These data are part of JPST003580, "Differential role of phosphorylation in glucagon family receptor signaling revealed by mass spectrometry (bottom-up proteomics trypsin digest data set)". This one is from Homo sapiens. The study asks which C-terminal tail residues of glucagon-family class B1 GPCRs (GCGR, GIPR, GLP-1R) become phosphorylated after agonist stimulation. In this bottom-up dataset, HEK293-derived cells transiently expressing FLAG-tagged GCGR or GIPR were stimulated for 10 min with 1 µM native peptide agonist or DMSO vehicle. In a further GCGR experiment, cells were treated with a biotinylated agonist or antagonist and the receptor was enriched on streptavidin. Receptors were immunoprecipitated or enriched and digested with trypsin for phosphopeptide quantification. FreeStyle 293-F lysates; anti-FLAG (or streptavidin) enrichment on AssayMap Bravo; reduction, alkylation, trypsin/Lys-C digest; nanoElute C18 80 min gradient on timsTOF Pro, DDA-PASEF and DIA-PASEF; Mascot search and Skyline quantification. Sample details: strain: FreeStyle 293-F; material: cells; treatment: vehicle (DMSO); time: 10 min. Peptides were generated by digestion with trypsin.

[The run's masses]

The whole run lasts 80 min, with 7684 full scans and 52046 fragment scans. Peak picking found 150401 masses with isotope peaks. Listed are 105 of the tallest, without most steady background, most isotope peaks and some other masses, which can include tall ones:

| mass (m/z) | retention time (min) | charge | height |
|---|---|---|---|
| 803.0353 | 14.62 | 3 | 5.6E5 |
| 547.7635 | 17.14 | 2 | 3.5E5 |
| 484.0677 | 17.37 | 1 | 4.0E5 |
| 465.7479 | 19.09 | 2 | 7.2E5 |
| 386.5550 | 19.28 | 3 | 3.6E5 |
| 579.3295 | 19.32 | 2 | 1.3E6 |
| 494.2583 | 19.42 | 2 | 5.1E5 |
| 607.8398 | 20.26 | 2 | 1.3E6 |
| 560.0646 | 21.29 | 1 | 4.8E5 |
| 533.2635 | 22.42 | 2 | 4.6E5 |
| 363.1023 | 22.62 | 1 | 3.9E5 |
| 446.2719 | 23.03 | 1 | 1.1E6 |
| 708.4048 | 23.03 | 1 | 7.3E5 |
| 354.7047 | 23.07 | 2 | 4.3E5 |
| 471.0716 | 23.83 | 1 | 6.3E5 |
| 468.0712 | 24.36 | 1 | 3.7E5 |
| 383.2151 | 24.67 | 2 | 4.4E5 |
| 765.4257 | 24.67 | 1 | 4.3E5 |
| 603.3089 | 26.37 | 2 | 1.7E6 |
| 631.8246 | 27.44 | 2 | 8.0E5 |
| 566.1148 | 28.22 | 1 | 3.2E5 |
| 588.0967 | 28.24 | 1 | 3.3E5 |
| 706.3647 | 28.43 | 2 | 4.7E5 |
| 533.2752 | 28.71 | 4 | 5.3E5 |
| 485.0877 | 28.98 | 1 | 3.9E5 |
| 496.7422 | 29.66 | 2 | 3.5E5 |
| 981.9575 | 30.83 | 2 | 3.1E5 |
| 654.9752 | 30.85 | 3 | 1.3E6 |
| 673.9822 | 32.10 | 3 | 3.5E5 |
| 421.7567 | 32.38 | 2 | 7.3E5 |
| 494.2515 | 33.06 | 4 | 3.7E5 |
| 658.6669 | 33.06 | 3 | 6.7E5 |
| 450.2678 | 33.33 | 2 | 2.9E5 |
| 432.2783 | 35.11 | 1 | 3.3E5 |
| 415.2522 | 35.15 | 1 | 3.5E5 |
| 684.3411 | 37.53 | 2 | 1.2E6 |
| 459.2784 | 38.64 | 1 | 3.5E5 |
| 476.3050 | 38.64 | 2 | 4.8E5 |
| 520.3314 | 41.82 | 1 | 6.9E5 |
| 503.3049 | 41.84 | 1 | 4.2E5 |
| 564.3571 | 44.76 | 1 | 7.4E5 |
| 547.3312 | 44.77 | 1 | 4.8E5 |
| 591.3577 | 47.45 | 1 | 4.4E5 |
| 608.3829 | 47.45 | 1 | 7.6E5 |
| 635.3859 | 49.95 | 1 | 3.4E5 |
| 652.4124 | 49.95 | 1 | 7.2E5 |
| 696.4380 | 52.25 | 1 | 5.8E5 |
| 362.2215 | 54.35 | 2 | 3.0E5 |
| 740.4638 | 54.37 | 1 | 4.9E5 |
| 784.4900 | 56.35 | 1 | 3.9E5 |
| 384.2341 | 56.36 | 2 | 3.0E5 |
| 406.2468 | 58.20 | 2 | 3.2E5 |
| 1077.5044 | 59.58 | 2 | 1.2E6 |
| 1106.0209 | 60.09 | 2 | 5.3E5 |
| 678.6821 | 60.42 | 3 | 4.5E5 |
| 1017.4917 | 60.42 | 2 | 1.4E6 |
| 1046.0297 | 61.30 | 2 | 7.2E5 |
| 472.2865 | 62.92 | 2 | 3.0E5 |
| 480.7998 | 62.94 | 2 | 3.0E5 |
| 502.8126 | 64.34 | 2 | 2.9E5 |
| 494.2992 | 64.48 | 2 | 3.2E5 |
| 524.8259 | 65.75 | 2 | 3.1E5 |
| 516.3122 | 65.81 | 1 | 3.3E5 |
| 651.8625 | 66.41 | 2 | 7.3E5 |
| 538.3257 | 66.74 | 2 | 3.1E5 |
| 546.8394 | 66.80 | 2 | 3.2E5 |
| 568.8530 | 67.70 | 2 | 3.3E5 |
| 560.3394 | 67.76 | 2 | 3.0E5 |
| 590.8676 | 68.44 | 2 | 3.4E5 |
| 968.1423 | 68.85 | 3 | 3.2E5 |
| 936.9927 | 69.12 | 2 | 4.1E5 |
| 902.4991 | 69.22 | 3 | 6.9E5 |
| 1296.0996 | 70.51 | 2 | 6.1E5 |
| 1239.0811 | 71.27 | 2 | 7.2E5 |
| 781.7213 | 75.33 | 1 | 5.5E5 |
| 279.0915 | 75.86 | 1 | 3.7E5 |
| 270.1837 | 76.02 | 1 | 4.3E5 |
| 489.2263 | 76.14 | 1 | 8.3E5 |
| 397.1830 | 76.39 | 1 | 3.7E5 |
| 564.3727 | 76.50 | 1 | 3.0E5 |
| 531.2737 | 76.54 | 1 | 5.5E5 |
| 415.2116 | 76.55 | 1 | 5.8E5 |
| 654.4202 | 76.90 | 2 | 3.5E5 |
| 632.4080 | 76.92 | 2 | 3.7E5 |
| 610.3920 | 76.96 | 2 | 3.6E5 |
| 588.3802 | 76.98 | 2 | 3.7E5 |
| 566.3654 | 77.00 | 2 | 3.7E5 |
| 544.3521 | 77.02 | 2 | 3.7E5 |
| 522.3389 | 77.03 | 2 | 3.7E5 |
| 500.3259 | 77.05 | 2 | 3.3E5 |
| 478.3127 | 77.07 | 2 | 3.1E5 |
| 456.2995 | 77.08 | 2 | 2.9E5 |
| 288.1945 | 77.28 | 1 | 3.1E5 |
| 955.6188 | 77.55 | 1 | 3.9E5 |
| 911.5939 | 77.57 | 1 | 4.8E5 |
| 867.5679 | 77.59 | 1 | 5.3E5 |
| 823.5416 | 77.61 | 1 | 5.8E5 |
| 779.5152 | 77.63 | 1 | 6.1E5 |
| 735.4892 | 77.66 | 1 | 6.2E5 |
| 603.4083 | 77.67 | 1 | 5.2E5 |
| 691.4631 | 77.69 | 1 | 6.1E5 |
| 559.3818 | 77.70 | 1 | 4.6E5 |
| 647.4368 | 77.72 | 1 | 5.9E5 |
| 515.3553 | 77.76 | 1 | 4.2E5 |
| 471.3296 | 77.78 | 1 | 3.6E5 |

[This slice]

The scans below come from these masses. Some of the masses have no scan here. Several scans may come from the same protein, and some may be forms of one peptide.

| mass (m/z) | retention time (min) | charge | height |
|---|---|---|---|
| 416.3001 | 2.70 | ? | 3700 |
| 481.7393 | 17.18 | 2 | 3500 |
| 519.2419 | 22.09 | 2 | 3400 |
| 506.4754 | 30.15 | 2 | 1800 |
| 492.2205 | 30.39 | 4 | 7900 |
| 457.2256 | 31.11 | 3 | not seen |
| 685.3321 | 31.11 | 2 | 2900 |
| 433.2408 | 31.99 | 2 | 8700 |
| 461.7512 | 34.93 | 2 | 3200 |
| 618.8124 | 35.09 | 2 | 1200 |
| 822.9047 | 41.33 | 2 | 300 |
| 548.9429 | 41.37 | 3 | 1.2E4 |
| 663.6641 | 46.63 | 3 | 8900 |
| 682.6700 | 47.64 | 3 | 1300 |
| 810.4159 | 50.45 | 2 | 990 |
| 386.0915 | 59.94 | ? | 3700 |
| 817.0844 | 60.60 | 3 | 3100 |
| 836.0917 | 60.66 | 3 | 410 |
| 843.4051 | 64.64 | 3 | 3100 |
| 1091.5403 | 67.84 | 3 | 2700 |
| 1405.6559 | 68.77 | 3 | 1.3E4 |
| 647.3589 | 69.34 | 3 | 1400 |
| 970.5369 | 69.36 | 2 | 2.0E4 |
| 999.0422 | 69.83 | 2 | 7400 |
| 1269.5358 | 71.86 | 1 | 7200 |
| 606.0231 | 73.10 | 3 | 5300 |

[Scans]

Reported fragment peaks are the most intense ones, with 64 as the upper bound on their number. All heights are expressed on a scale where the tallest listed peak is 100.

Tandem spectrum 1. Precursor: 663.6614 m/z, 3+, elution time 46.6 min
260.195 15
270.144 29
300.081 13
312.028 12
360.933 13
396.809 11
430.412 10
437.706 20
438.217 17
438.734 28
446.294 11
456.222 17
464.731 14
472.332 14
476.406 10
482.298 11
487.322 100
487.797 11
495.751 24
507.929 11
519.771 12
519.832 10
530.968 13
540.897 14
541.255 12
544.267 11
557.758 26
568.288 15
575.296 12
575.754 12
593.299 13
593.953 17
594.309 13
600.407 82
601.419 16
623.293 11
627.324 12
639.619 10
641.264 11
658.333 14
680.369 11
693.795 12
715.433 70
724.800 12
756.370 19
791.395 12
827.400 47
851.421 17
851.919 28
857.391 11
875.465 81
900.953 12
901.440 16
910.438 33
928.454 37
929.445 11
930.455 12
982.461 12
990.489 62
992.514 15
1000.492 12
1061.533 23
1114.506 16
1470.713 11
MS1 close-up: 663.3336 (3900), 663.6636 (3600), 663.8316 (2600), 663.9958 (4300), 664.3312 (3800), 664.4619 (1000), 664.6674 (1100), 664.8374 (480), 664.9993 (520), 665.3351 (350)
Fragment annotation: y2 = 260.20; y5 = 487.32; y6 = 600.41; y7 = 715.43; y8 = 875.47; y9 = 990.49; y9^2 = 495.75; y10 = 1061.53; y16^2 = 851.42; y17^2 = 900.95; b6 = 593.30; b7 = 756.37; b8 = 827.40; b9 = 928.45; b9^2 = 464.73; b11 = 1114.51; b11^2 = 557.76; b3-18 = 270.14; b6-18 = 575.30; b9-18 = 910.44; y16^2 M+1 = 851.92
Leading candidate: STVPHAYATADC(cam)DLGAVLK
Confidence in the match: 99%
Lower-ranked matches: n/a

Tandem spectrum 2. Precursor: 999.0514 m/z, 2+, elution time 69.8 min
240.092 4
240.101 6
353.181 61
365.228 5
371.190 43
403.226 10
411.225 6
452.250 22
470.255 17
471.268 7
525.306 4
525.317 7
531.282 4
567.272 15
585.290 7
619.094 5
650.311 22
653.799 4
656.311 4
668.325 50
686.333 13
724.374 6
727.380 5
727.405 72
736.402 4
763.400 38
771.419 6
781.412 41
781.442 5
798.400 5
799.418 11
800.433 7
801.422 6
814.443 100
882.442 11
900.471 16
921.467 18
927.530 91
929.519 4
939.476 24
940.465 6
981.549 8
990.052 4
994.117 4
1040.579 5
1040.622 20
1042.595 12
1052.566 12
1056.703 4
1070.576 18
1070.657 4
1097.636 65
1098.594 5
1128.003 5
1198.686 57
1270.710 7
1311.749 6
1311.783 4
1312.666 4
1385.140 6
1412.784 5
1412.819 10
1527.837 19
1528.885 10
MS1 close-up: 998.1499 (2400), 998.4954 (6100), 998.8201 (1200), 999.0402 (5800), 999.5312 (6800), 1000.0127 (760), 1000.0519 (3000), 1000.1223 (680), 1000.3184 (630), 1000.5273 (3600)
Fragment annotation: y3 = 403.23; y4 = 531.28; y6 = 727.41; y7 = 814.44; y8 = 927.53; y9 = 1040.62; y10 = 1097.64; y11 = 1198.69; y12 = 1311.75; y13 = 1412.82; y14 = 1527.84; b3 = 371.19; b4 = 470.26; b5 = 585.29; b6 = 686.33; b7 = 799.42; b8 = 900.47; b10 = 1070.58; b12 = 1270.71; b2-18 = 240.10; b3-18 = 353.18; b4-18 = 452.25; b5-18 = 567.27; b6-18 = 668.33; b7-18 = 781.41; b8-18 = 882.44; b9-18 = 939.48; b10-18 = 1052.57; parent-18^2 = 990.05
Leading candidate: (cam)-EALVDTLTGILSPVQEVR
Confidence in the match: 50%
Lower-ranked matches: E(cam)ALVDTLTGILSPVQEVR, probability 10%

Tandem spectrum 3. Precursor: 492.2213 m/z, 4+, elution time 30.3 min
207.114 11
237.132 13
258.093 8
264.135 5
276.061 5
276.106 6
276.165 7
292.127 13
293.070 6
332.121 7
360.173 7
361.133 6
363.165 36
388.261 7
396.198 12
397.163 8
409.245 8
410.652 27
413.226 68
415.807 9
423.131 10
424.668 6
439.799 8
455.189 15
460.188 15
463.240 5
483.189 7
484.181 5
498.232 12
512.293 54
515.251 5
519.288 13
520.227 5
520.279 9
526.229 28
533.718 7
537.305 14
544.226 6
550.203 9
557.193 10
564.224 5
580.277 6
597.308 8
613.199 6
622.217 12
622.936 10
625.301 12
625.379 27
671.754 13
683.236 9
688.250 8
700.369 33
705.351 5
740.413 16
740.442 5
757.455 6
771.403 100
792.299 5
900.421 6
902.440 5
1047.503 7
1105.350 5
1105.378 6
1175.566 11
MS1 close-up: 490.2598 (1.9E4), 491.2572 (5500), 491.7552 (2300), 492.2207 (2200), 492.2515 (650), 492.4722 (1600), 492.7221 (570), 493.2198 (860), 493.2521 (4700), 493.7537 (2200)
Fragment annotation: y2 = 276.17; y3 = 413.23; y3^2 = 207.11; y4 = 512.29; y5 = 625.38; y6 = 740.41; y7 = 900.42; y8 = 1047.50; y10 = 1175.57; y12^2 = 705.35; y15^3 = 622.94; b2 = 237.13; b3 = 397.16; b4 = 557.19; b7^2 = 424.67; b8^2 = 460.19; b9^2 = 533.72; y3-17 = 396.20; y8-18^2 = 515.25; internal FC(cam)D = 423.13
Leading candidate: VHC(cam)C(cam)PHGAFC(cam)DLVHTR
Confidence in the match: 99%
Lower-ranked matches: n/a

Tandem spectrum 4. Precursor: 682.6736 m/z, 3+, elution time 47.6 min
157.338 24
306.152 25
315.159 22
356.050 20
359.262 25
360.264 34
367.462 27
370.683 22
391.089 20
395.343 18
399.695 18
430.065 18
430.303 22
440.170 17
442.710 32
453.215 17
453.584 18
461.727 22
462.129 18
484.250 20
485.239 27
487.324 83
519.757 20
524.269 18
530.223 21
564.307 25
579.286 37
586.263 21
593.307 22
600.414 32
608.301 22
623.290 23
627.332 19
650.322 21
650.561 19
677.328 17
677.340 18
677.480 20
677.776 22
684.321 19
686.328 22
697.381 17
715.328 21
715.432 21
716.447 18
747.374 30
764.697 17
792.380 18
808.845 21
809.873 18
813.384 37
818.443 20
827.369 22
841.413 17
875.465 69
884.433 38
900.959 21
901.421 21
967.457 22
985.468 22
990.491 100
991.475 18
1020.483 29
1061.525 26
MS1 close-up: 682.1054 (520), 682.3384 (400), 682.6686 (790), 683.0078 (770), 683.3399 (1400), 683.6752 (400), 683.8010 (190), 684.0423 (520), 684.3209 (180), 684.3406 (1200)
Relative to scan 1, the neutral mass is about 57.04 Da heavier. Shared peaks include scan 1's y5, y6, y7, y8, y9, y10 and y17^2. Moved by the same mass, divided by the ion's charge: scan 1's b6 to 650.32, b8 to 884.43, b9 to 985.47, b11^2 to 586.26.
Fragment annotation: y3 = 359.26; y4 = 430.30; y5 = 487.32; y6 = 600.41; y7 = 715.43; y8 = 875.47; y9 = 990.49; y10 = 1061.53; y17^2 = 900.96; b5 = 579.29; b6 = 650.32; b7 = 813.38; b8 = 884.43; b8^2 = 442.71; b9 = 985.47; b11^2 = 586.26; b15^2 = 808.85; y12-18^2 = 608.30; b9-18 = 967.46; b10-18^2 = 519.76; internal PHA = 306.15; internal DC(cam)D = 391.09; internal ADC(cam)D = 462.13
Leading candidate: (cam)-STVPHAYATADC(cam)DLGAVLK
Confidence in the match: 55%
Lower-ranked matches: STVPH(cam)AYATADC(cam)DLGAVLK, probability 15%

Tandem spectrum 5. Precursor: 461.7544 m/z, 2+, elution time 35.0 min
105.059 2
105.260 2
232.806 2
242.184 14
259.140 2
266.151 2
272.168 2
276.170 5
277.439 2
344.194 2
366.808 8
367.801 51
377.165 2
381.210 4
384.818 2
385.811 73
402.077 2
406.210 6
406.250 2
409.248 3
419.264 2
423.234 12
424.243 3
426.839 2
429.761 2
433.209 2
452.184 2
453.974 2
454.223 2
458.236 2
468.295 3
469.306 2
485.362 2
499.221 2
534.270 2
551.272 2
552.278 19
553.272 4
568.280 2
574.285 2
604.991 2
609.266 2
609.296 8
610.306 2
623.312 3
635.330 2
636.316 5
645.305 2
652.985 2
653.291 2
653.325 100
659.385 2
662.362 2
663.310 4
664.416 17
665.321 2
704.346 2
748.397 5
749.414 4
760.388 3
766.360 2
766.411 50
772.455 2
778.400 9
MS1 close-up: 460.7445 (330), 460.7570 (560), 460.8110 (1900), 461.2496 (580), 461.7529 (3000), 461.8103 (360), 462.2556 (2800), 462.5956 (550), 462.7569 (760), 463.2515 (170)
Fragment annotation: y2 = 276.17; y3 = 423.23; y4 = 552.28; y5 = 653.33; y6 = 766.41; b6 = 748.40; y2-17 = 259.14; y3-17 = 406.21; y4-18 = 534.27; a2 = 242.18
Leading candidate: (cam)-VLTEFTR
Confidence in the match: 90%
Lower-ranked matches: n/a

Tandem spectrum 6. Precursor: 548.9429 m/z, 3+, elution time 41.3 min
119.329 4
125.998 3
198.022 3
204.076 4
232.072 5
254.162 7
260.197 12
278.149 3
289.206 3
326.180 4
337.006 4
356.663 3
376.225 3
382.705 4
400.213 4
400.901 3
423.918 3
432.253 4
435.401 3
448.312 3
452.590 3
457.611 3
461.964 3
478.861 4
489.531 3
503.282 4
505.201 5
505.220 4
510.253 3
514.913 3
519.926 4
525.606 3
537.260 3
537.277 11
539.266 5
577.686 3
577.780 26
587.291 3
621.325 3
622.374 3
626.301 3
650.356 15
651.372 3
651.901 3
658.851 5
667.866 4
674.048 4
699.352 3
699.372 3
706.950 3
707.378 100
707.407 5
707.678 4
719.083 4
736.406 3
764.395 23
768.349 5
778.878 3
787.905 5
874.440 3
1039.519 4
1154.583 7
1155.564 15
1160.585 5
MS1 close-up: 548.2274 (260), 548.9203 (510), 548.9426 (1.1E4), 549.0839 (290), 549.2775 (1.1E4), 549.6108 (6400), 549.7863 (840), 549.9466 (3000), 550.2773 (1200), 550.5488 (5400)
Fragment annotation: y2 = 260.20; y4 = 503.28; y5 = 650.36; y6 = 764.40; y6^2 = 382.71; y10 = 1160.59; y11^2 = 658.85; y12^2 = 707.38; b2 = 232.07; b7 = 768.35; y13-17^2 = 778.88; internal PR = 254.16; internal NFQD = 505.20; internal PRPEG = 537.28
Leading candidate: AC(cam)PRPEGLNFQDLK
Confidence in the match: 99%
Lower-ranked matches: n/a

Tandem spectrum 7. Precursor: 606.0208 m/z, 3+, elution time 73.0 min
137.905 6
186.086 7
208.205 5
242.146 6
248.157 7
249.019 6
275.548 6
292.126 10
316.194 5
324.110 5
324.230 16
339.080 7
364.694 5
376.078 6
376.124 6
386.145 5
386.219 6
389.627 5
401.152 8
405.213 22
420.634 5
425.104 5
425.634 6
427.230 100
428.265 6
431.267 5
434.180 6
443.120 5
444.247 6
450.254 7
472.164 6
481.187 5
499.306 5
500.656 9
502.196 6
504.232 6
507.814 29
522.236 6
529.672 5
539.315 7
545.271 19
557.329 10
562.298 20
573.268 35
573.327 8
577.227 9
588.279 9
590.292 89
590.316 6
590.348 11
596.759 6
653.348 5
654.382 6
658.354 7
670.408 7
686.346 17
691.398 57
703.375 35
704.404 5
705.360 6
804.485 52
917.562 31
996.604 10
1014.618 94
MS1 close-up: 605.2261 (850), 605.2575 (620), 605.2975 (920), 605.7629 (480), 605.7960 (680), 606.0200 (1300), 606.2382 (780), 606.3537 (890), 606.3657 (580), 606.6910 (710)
Fragment annotation: y2 = 248.16; y5 = 590.35; y6 = 691.40; y7 = 804.49; y8 = 917.56; y9 = 1014.62; y9^2 = 507.81; b2 = 186.09; b4 = 427.23; b5 = 590.29; b6 = 703.38; y5-17 = 573.33; y9-18 = 996.60; y9-17^2 = 499.31; b5-17 = 573.27; b6-17 = 686.35; a5 = 562.30; internal QY = 292.13; internal PIL = 324.23; internal LQY = 405.21; internal LTQT = 444.25; internal PILTQT = 654.38
Leading candidate: (cam)-GALQYLVPILTQTLTK
Confidence in the match: 75%
Lower-ranked matches: n/a

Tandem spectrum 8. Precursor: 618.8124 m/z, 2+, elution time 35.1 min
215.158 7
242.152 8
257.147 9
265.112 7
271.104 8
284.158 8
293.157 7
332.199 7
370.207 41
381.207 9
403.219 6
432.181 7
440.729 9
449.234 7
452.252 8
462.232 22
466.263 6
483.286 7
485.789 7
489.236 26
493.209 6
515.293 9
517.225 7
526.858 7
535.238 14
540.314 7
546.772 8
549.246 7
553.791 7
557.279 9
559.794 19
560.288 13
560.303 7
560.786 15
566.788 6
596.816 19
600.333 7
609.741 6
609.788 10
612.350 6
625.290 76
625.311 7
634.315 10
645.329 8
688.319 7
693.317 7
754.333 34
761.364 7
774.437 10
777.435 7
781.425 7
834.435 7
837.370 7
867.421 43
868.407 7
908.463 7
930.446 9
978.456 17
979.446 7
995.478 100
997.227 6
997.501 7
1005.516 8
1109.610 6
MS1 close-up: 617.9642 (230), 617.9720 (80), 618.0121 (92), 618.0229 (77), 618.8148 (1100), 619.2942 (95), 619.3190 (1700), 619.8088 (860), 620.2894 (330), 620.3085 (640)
Fragment annotation: y4 = 462.23; y5 = 625.29; y6 = 754.33; y7 = 867.42; y8 = 995.48; b2 = 242.15; b3 = 370.21; b4 = 483.29; y8-17 = 978.46; y8-18^2 = 489.24; b4-17 = 466.26
Leading candidate: (cam)-AIQLEYSEAR
Confidence in the match: 70%
Lower-ranked matches: n/a

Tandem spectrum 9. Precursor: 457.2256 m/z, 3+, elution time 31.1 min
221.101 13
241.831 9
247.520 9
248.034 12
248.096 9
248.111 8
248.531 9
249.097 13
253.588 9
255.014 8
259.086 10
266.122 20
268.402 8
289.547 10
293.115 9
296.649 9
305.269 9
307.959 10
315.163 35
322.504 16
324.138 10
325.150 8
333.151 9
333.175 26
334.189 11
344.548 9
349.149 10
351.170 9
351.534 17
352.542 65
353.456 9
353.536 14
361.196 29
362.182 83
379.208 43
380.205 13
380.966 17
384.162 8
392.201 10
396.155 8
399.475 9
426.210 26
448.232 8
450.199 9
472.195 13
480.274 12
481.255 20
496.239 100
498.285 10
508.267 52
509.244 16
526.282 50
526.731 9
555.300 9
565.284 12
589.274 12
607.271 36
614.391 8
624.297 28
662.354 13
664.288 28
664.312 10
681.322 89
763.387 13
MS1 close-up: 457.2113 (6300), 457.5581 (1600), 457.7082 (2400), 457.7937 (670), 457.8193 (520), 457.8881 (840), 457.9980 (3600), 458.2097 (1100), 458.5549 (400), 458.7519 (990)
Fragment annotation: y3 = 333.18; y4 = 496.24; y5 = 624.30; y6 = 681.32; b2 = 266.12; b3 = 379.21; b4 = 526.28; y3-18 = 315.16; y5-17 = 607.27; y6-17 = 664.29; b2-18 = 248.11; b2-17 = 249.10; b3-18 = 361.20; b3-17 = 362.18; b4-18 = 508.27; b4-17 = 509.24; a4 = 498.29; internal YE = 293.12; internal YGQ = 349.15
Leading candidate: QHLFYGQYEGK
Confidence in the match: 99%
Lower-ranked matches: n/a

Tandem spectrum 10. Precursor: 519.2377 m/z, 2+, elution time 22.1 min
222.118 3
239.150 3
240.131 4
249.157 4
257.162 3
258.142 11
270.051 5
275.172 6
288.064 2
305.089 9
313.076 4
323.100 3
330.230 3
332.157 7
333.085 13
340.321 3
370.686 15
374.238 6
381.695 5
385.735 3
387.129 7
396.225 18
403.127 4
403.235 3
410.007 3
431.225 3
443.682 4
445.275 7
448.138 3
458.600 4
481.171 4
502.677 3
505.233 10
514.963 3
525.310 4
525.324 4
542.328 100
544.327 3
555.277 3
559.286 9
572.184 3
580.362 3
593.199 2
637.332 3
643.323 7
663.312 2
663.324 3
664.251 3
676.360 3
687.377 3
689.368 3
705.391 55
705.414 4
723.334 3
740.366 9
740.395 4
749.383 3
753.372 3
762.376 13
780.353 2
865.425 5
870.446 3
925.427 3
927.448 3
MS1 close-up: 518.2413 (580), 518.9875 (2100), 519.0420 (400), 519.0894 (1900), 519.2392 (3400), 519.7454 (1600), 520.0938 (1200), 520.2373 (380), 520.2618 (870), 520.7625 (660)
Fragment annotation: y2 = 275.17; y3 = 374.24; y4 = 445.28; y5 = 542.33; y6 = 705.39; y7 = 865.43; b2 = 333.09; b4 = 593.20; y2-18 = 257.16; y2-17 = 258.14; y5-17 = 525.31; a2 = 305.09; internal YPA = 332.16; internal PAVQ = 396.23; internal YPAV = 431.23
Leading candidate: (cam)-DC(cam)YPAVQK
Confidence in the match: 85%
Lower-ranked matches: n/a

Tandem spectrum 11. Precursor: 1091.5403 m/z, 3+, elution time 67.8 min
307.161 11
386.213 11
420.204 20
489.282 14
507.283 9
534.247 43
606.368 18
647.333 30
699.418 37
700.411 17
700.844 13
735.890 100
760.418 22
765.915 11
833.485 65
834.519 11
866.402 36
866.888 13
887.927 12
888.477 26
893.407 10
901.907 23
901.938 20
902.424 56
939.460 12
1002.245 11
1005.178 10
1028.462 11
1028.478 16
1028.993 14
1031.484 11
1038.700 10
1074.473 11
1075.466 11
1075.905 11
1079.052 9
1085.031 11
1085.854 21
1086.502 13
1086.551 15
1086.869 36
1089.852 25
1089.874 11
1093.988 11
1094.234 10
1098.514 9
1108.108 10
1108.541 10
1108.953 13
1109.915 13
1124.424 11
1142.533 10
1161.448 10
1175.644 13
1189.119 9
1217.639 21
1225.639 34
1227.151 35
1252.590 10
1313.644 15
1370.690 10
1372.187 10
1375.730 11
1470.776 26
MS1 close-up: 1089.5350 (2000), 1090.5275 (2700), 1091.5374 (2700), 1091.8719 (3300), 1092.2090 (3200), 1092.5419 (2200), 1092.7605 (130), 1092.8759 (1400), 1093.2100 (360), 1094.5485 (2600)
Fragment annotation: y3 = 420.20; y4 = 534.25; y5 = 647.33; y6 = 760.42; y7 = 888.48; y10 = 1217.64; y13 = 1470.78; y13^2 = 735.89; y20^2 = 1108.54; b16^2 = 866.40; b17^2 = 901.91; b20^2 = 1028.48; b22^2 = 1142.53; b25^2 = 1313.64; b17-17^2 = 893.41; parent-17^3 = 1085.85
Leading candidate: DLRNVSTGDVNVEM(ox)NAAPGVDLTQLLNNMR
Confidence in the match: 90%
Lower-ranked matches: n/a

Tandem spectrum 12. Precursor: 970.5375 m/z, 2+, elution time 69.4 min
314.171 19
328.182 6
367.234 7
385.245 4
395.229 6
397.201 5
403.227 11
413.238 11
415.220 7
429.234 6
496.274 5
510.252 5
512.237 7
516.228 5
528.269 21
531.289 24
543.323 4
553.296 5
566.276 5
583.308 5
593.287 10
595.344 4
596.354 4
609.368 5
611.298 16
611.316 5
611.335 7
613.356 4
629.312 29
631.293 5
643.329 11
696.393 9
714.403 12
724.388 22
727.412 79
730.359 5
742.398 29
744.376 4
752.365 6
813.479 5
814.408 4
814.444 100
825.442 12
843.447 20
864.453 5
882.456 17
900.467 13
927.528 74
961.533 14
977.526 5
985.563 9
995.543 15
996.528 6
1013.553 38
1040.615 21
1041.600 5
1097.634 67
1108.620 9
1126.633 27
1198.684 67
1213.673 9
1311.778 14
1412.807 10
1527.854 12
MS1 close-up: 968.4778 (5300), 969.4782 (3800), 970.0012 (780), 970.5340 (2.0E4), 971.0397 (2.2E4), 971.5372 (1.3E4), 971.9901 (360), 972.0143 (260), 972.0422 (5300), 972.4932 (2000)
Fragment annotation: y3 = 403.23; y4 = 531.29; y6 = 727.41; y7 = 814.44; y8 = 927.53; y9 = 1040.62; y10 = 1097.63; y11 = 1198.68; y12 = 1311.78; y13 = 1412.81; y14 = 1527.85; b3 = 314.17; b4 = 413.24; b5 = 528.27; b6 = 629.31; b7 = 742.40; b8 = 843.45; b9 = 900.47; b10 = 1013.55; b11 = 1126.63; b12 = 1213.67; b4-18 = 395.23; b5-18 = 510.25; b6-18 = 611.30; b7-18 = 724.39; b8-18 = 825.44; b9-18 = 882.46; b10-18 = 995.54; b11-18 = 1108.62; a4 = 385.25; a7 = 714.40; a10 = 985.56; parent-18^2 = 961.53; internal LVDT = 429.23; internal PVQEV = 553.30
Leading candidate: EALVDTLTGILSPVQEVR
Confidence in the match: 99%
Lower-ranked matches: n/a

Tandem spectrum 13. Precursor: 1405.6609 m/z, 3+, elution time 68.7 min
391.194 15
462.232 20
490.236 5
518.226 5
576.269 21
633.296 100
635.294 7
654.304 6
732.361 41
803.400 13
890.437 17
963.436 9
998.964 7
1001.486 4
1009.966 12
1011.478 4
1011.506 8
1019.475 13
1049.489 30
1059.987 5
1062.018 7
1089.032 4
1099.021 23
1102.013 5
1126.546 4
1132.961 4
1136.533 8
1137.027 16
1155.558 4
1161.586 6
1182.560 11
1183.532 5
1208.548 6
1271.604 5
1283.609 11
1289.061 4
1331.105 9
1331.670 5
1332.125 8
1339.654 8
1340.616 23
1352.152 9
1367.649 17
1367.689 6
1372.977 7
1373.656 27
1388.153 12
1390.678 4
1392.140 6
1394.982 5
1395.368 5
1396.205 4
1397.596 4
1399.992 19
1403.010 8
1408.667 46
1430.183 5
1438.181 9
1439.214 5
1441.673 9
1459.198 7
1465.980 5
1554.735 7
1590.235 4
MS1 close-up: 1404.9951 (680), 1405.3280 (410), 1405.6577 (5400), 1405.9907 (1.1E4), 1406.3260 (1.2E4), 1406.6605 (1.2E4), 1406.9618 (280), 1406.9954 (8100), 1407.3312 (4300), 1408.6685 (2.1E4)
Fragment annotation: y16^2 = 1009.97; y22^2 = 1331.11; b12 = 1441.67; b13 = 1554.74; y16-17^2 = 1001.49; parent-17^3 = 1399.99
Leading candidate: FFPYDEIETEAVLAIDDDIIM(diox)LTSDELQFGYEVWR
Confidence in the match: 20%
Lower-ranked matches: EDAGWYTVSAKNEAGIVSC(cam)TARLDVYTQWHQQSQSTK, probability 15%; FFPYDEIETEAVLAIDDDIIMLTSDELQFGYEVW(diox)R, probability 5%

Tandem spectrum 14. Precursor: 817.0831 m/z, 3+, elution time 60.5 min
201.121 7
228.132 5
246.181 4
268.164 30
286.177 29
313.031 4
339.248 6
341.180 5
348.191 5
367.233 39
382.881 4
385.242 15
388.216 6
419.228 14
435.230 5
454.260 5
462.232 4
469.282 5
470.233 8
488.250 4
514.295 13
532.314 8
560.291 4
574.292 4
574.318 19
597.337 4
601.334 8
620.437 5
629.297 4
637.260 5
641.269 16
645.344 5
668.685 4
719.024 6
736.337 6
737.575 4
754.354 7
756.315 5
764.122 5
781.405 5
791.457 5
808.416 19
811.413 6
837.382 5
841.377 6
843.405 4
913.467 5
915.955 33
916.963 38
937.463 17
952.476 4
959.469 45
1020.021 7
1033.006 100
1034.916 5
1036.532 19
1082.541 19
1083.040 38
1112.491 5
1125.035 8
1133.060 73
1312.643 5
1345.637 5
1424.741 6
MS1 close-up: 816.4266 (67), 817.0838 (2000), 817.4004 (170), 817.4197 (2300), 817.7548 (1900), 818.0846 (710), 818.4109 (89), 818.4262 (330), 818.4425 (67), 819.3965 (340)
Fragment annotation: y2 = 246.18; y5 = 574.32; y7 = 808.42; y8 = 937.46; y9 = 1036.53; y12 = 1424.74; y13^2 = 781.41; y16^2 = 915.96; y17^2 = 959.47; y18^2 = 1033.01; y19^2 = 1082.54; y20^2 = 1133.06; b3 = 286.18; b4 = 385.24; b5 = 532.31; y10-17^2 = 574.29; b3-18 = 268.16; b4-18 = 367.23; b5-18 = 514.30; b6-18 = 601.33; parent-17^3 = 811.41; internal TV = 201.12; internal TVF = 348.19; y19^2 M+1 = 1083.04
Leading candidate: AITVFSPDGHLFQVEYAQEAVK
Confidence in the match: 99%
Lower-ranked matches: n/a

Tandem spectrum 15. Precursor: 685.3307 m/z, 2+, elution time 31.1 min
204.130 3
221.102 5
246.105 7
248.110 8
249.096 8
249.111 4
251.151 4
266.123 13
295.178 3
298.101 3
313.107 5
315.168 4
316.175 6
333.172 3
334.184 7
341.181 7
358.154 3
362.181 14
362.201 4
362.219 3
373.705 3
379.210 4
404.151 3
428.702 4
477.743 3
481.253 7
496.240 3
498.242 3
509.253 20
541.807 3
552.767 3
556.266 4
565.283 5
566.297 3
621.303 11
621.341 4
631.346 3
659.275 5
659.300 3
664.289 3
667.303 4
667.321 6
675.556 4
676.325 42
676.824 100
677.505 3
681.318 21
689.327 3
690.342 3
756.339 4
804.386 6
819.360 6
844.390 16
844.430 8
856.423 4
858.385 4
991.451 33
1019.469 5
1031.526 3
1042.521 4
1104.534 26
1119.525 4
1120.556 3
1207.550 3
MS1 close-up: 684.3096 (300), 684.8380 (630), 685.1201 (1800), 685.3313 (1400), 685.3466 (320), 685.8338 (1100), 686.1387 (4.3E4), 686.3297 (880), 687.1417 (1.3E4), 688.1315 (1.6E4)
The same neutral mass as scan 9, in a different charge state and at about the same time. The peaks in common include scan 9's b2, b3, y3, y4 and y6.
Fragment annotation: y3 = 333.17; y4 = 496.24; y6 = 681.32; y7 = 844.39; y8 = 991.45; y9 = 1104.53; y9^2 = 552.77; y10^2 = 621.30; b2 = 266.12; b3 = 379.21; b5 = 689.33; y3-18 = 315.17; y6-17 = 664.29; b2-18 = 248.11; b2-17 = 249.10; b3-17 = 362.18; b4-17 = 509.25; b7-18 = 856.42; b7-18^2 = 428.70; b8-18 = 1019.47; parent-18^2 = 676.33; parent-17^2 = 676.82; internal HL = 251.15
Leading candidate: QHLFYGQYEGK
Confidence in the match: 99%
Lower-ranked matches: n/a

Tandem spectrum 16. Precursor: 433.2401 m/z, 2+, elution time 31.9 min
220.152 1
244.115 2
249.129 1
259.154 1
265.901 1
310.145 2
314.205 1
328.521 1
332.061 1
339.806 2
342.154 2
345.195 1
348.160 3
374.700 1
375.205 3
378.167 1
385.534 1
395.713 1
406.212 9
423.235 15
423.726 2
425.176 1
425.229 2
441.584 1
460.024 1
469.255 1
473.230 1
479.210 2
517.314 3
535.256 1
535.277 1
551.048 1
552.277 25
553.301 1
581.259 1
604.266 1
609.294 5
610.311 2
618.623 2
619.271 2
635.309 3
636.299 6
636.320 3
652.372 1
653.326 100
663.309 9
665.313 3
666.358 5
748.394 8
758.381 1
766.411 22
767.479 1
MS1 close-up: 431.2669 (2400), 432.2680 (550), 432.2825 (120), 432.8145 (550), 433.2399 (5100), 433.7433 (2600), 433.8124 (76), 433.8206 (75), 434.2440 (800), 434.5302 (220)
Against scan 5, the neutral mass is about 57.03 Da lighter. Recurring here: that scan's y3, y4, y5 and y6.
Fragment annotation: y3 = 423.24; y4 = 552.28; y5 = 653.33; y6 = 766.41; b3 = 314.21; y3-17 = 406.21; y4-17 = 535.26; y5-18 = 635.31; y5-17 = 636.30; y6-18 = 748.39; y6-18^2 = 374.70; internal TEF = 378.17
Leading candidate: VLTEFTR
Confidence in the match: 99%
Lower-ranked matches: n/a

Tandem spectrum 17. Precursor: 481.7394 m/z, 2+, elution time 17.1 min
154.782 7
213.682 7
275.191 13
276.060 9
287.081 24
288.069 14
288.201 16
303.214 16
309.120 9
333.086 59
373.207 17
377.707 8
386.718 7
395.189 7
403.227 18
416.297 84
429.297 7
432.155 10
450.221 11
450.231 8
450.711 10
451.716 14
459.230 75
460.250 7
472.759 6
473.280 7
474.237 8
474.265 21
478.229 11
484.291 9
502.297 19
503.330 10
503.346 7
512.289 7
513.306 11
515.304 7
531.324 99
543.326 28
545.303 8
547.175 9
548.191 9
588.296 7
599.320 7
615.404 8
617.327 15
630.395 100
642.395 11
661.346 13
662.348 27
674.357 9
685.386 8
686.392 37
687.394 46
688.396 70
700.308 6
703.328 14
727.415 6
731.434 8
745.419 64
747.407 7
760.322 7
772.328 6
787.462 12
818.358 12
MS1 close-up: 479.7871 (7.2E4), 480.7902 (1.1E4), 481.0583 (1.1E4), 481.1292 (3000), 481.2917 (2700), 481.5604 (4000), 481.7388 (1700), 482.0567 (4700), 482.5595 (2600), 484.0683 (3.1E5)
Fragment annotation: y2 = 303.21; y3 = 416.30; y4 = 531.32; y5 = 630.40; y6 = 745.42; b2 = 333.09; b3 = 432.16; b4 = 547.18; y6-18 = 727.42
Leading candidate: (cam)-C(cam)DVDIRK
Confidence in the match: 90%
Lower-ranked matches: n/a

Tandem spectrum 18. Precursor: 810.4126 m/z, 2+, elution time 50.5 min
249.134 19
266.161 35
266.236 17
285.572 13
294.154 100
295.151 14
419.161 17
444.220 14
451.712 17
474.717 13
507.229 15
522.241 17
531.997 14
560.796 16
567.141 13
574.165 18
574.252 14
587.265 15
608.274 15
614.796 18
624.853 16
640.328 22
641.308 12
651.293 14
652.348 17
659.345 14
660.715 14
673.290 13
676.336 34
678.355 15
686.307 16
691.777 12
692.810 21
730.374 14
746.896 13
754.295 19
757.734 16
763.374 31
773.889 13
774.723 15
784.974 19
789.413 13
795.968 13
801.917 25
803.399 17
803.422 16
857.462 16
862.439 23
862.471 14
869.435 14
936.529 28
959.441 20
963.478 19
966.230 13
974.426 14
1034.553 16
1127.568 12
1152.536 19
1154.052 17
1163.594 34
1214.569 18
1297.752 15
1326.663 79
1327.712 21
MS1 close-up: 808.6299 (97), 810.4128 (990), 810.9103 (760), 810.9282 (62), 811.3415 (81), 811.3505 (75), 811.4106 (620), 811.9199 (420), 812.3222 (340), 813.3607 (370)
Fragment annotation: y5 = 676.34; y6 = 763.37; y8 = 963.48; y11 = 1326.66; b2 = 294.15; b7 = 857.46; a2 = 266.16
Leading candidate: H(cam)VISYSLSPFEQR
Confidence in the match: 25%
Lower-ranked matches: (cam)-HVISYSLSPFEQR, probability 10%

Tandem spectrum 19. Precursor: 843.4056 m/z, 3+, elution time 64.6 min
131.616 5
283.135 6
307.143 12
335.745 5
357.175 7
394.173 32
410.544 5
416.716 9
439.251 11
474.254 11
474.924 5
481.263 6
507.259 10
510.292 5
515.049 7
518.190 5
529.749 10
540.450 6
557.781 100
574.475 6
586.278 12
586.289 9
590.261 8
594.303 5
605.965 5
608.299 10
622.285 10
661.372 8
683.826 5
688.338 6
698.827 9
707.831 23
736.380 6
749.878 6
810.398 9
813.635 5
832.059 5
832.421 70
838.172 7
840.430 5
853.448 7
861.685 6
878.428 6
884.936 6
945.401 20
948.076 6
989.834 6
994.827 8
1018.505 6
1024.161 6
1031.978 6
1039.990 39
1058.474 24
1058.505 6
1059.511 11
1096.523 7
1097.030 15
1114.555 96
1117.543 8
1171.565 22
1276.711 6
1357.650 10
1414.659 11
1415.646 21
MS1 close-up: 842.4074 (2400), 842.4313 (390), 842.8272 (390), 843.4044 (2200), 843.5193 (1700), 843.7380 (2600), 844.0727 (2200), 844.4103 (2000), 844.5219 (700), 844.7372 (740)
Fragment annotation: none made
Leading candidate: none found

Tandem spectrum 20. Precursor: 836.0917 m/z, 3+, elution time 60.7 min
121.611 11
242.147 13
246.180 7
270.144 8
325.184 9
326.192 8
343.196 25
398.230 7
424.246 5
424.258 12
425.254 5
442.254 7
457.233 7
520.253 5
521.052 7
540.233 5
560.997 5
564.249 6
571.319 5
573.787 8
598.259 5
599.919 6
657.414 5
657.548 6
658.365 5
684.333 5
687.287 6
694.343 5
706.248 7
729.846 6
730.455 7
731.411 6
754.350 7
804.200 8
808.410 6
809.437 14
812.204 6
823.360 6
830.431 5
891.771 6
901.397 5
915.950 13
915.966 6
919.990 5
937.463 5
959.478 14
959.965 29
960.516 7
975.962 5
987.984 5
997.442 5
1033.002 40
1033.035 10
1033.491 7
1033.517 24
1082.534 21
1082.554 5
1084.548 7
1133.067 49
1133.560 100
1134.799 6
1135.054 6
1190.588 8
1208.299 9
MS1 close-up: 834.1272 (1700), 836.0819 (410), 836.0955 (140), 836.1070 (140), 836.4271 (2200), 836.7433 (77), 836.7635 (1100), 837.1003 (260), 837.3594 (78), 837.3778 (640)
Fragment annotation: y2 = 246.18; y7 = 808.41; y8 = 937.46; y16^2 = 915.95; y17^2 = 959.48; y18^2 = 1033.00; y20^2 = 1133.07; b2 = 242.15; b3 = 343.20; b10 = 1082.53; y10-18^2 = 573.79; b3-18 = 325.18; b4-18 = 424.26; b5-18 = 571.32; b6-18 = 658.37; parent-17^3 = 830.43; internal PDGHL = 520.25; y20^2 M+1 = 1133.56
Leading candidate: (cam)-AITVFSPDGHLFQVEYAQEAVK
Confidence in the match: 30%
Lower-ranked matches: n/a

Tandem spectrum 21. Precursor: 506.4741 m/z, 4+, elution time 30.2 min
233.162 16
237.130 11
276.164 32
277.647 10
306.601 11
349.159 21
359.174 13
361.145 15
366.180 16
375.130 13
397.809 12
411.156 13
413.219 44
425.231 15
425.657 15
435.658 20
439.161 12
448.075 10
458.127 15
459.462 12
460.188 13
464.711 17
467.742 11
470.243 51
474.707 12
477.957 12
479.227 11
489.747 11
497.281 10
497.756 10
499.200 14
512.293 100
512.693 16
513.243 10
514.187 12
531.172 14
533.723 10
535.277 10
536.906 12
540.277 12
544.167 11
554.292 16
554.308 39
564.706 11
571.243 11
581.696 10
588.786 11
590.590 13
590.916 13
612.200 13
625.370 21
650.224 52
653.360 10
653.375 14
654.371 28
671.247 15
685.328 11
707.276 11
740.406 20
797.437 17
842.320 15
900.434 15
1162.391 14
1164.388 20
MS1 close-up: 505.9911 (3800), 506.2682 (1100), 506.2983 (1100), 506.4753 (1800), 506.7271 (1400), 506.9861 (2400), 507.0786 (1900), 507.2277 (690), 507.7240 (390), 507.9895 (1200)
Fragment annotation: y2 = 276.16; y3 = 413.22; y4 = 512.29; y5 = 625.37; y6 = 740.41; y7 = 900.43; y11^2 = 685.33; b2 = 237.13; internal PH(cam)G = 349.16; internal HC(cam)C(cam) = 458.13; internal C(cam)C(cam)PH(cam) = 612.20
Leading candidate: VHC(cam)C(cam)PH(cam)GAFC(cam)DLVHTR
Confidence in the match: 50%
Lower-ranked matches: (cam)-VHC(cam)C(cam)PHGAFC(cam)DLVHTR, probability 15%; VHC(cam)C(cam)PHGAFC(cam)D(cam)LVHTR, probability 5%

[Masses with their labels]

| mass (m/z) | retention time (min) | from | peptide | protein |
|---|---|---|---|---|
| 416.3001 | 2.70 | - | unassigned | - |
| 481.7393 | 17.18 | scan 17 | (cam)-C(cam)DVDIRK | ACTG1 (or a close relative) |
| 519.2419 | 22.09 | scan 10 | (cam)-DC(cam)YPAVQK | KPNB1 |
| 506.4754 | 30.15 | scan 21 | VHC(cam)C(cam)PH(cam)GAFC(cam)DLVHTR (only a guess) | GRN, if the peptide is right |
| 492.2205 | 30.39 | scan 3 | VHC(cam)C(cam)PHGAFC(cam)DLVHTR | GRN |
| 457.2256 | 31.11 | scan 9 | QHLFYGQYEGK | IPO9 |
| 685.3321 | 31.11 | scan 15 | QHLFYGQYEGK | IPO9 |
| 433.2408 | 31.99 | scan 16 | VLTEFTR | IPO9 |
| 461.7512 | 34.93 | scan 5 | (cam)-VLTEFTR | IPO9 |
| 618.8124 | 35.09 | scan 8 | (cam)-AIQLEYSEAR (uncertain) | PSMD3, if the peptide is right |
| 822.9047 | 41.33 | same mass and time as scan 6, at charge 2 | AC(cam)PRPEGLNFQDLK | RPA2 |
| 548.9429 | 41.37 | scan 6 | AC(cam)PRPEGLNFQDLK | RPA2 |
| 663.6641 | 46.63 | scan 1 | STVPHAYATADC(cam)DLGAVLK | PDHX |
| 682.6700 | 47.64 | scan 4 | (cam)-STVPHAYATADC(cam)DLGAVLK (uncertain) | PDHX, if the peptide is right |
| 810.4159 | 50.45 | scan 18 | H(cam)VISYSLSPFEQR (only a guess) | UQCRQ, if the peptide is right |
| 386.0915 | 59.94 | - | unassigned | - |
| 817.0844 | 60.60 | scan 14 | AITVFSPDGHLFQVEYAQEAVK | PSMA7 (or a close relative) |
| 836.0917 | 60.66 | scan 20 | (cam)-AITVFSPDGHLFQVEYAQEAVK (only a guess) | PSMA7 (or a close relative), if the peptide is right |
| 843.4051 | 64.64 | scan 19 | unassigned | - |
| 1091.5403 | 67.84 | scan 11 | DLRNVSTGDVNVEM(ox)NAAPGVDLTQLLNNMR | KRT10 (or a close relative), a contaminant |
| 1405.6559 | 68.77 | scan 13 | FFPYDEIETEAVLAIDDDIIM(diox)LTSDELQFGYEVWR (only a guess) | EXT2, if the peptide is right |
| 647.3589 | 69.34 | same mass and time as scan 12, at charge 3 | EALVDTLTGILSPVQEVR | IPO9 |
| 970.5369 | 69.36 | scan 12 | EALVDTLTGILSPVQEVR | IPO9 |
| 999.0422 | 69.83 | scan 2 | (cam)-EALVDTLTGILSPVQEVR (only a guess) | IPO9, if the peptide is right |
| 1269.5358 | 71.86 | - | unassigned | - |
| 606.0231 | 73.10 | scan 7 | (cam)-GALQYLVPILTQTLTK (uncertain) | KPNB1, if the peptide is right |

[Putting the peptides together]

- Scans 5, 9, 12, 15 and 16: 3 peptides of Importin-9 (IPO9, Q96P70). These scans cover residues 23-40, 169-175 and 847-857 of its 1041 residues. Scan 2 may belong here too.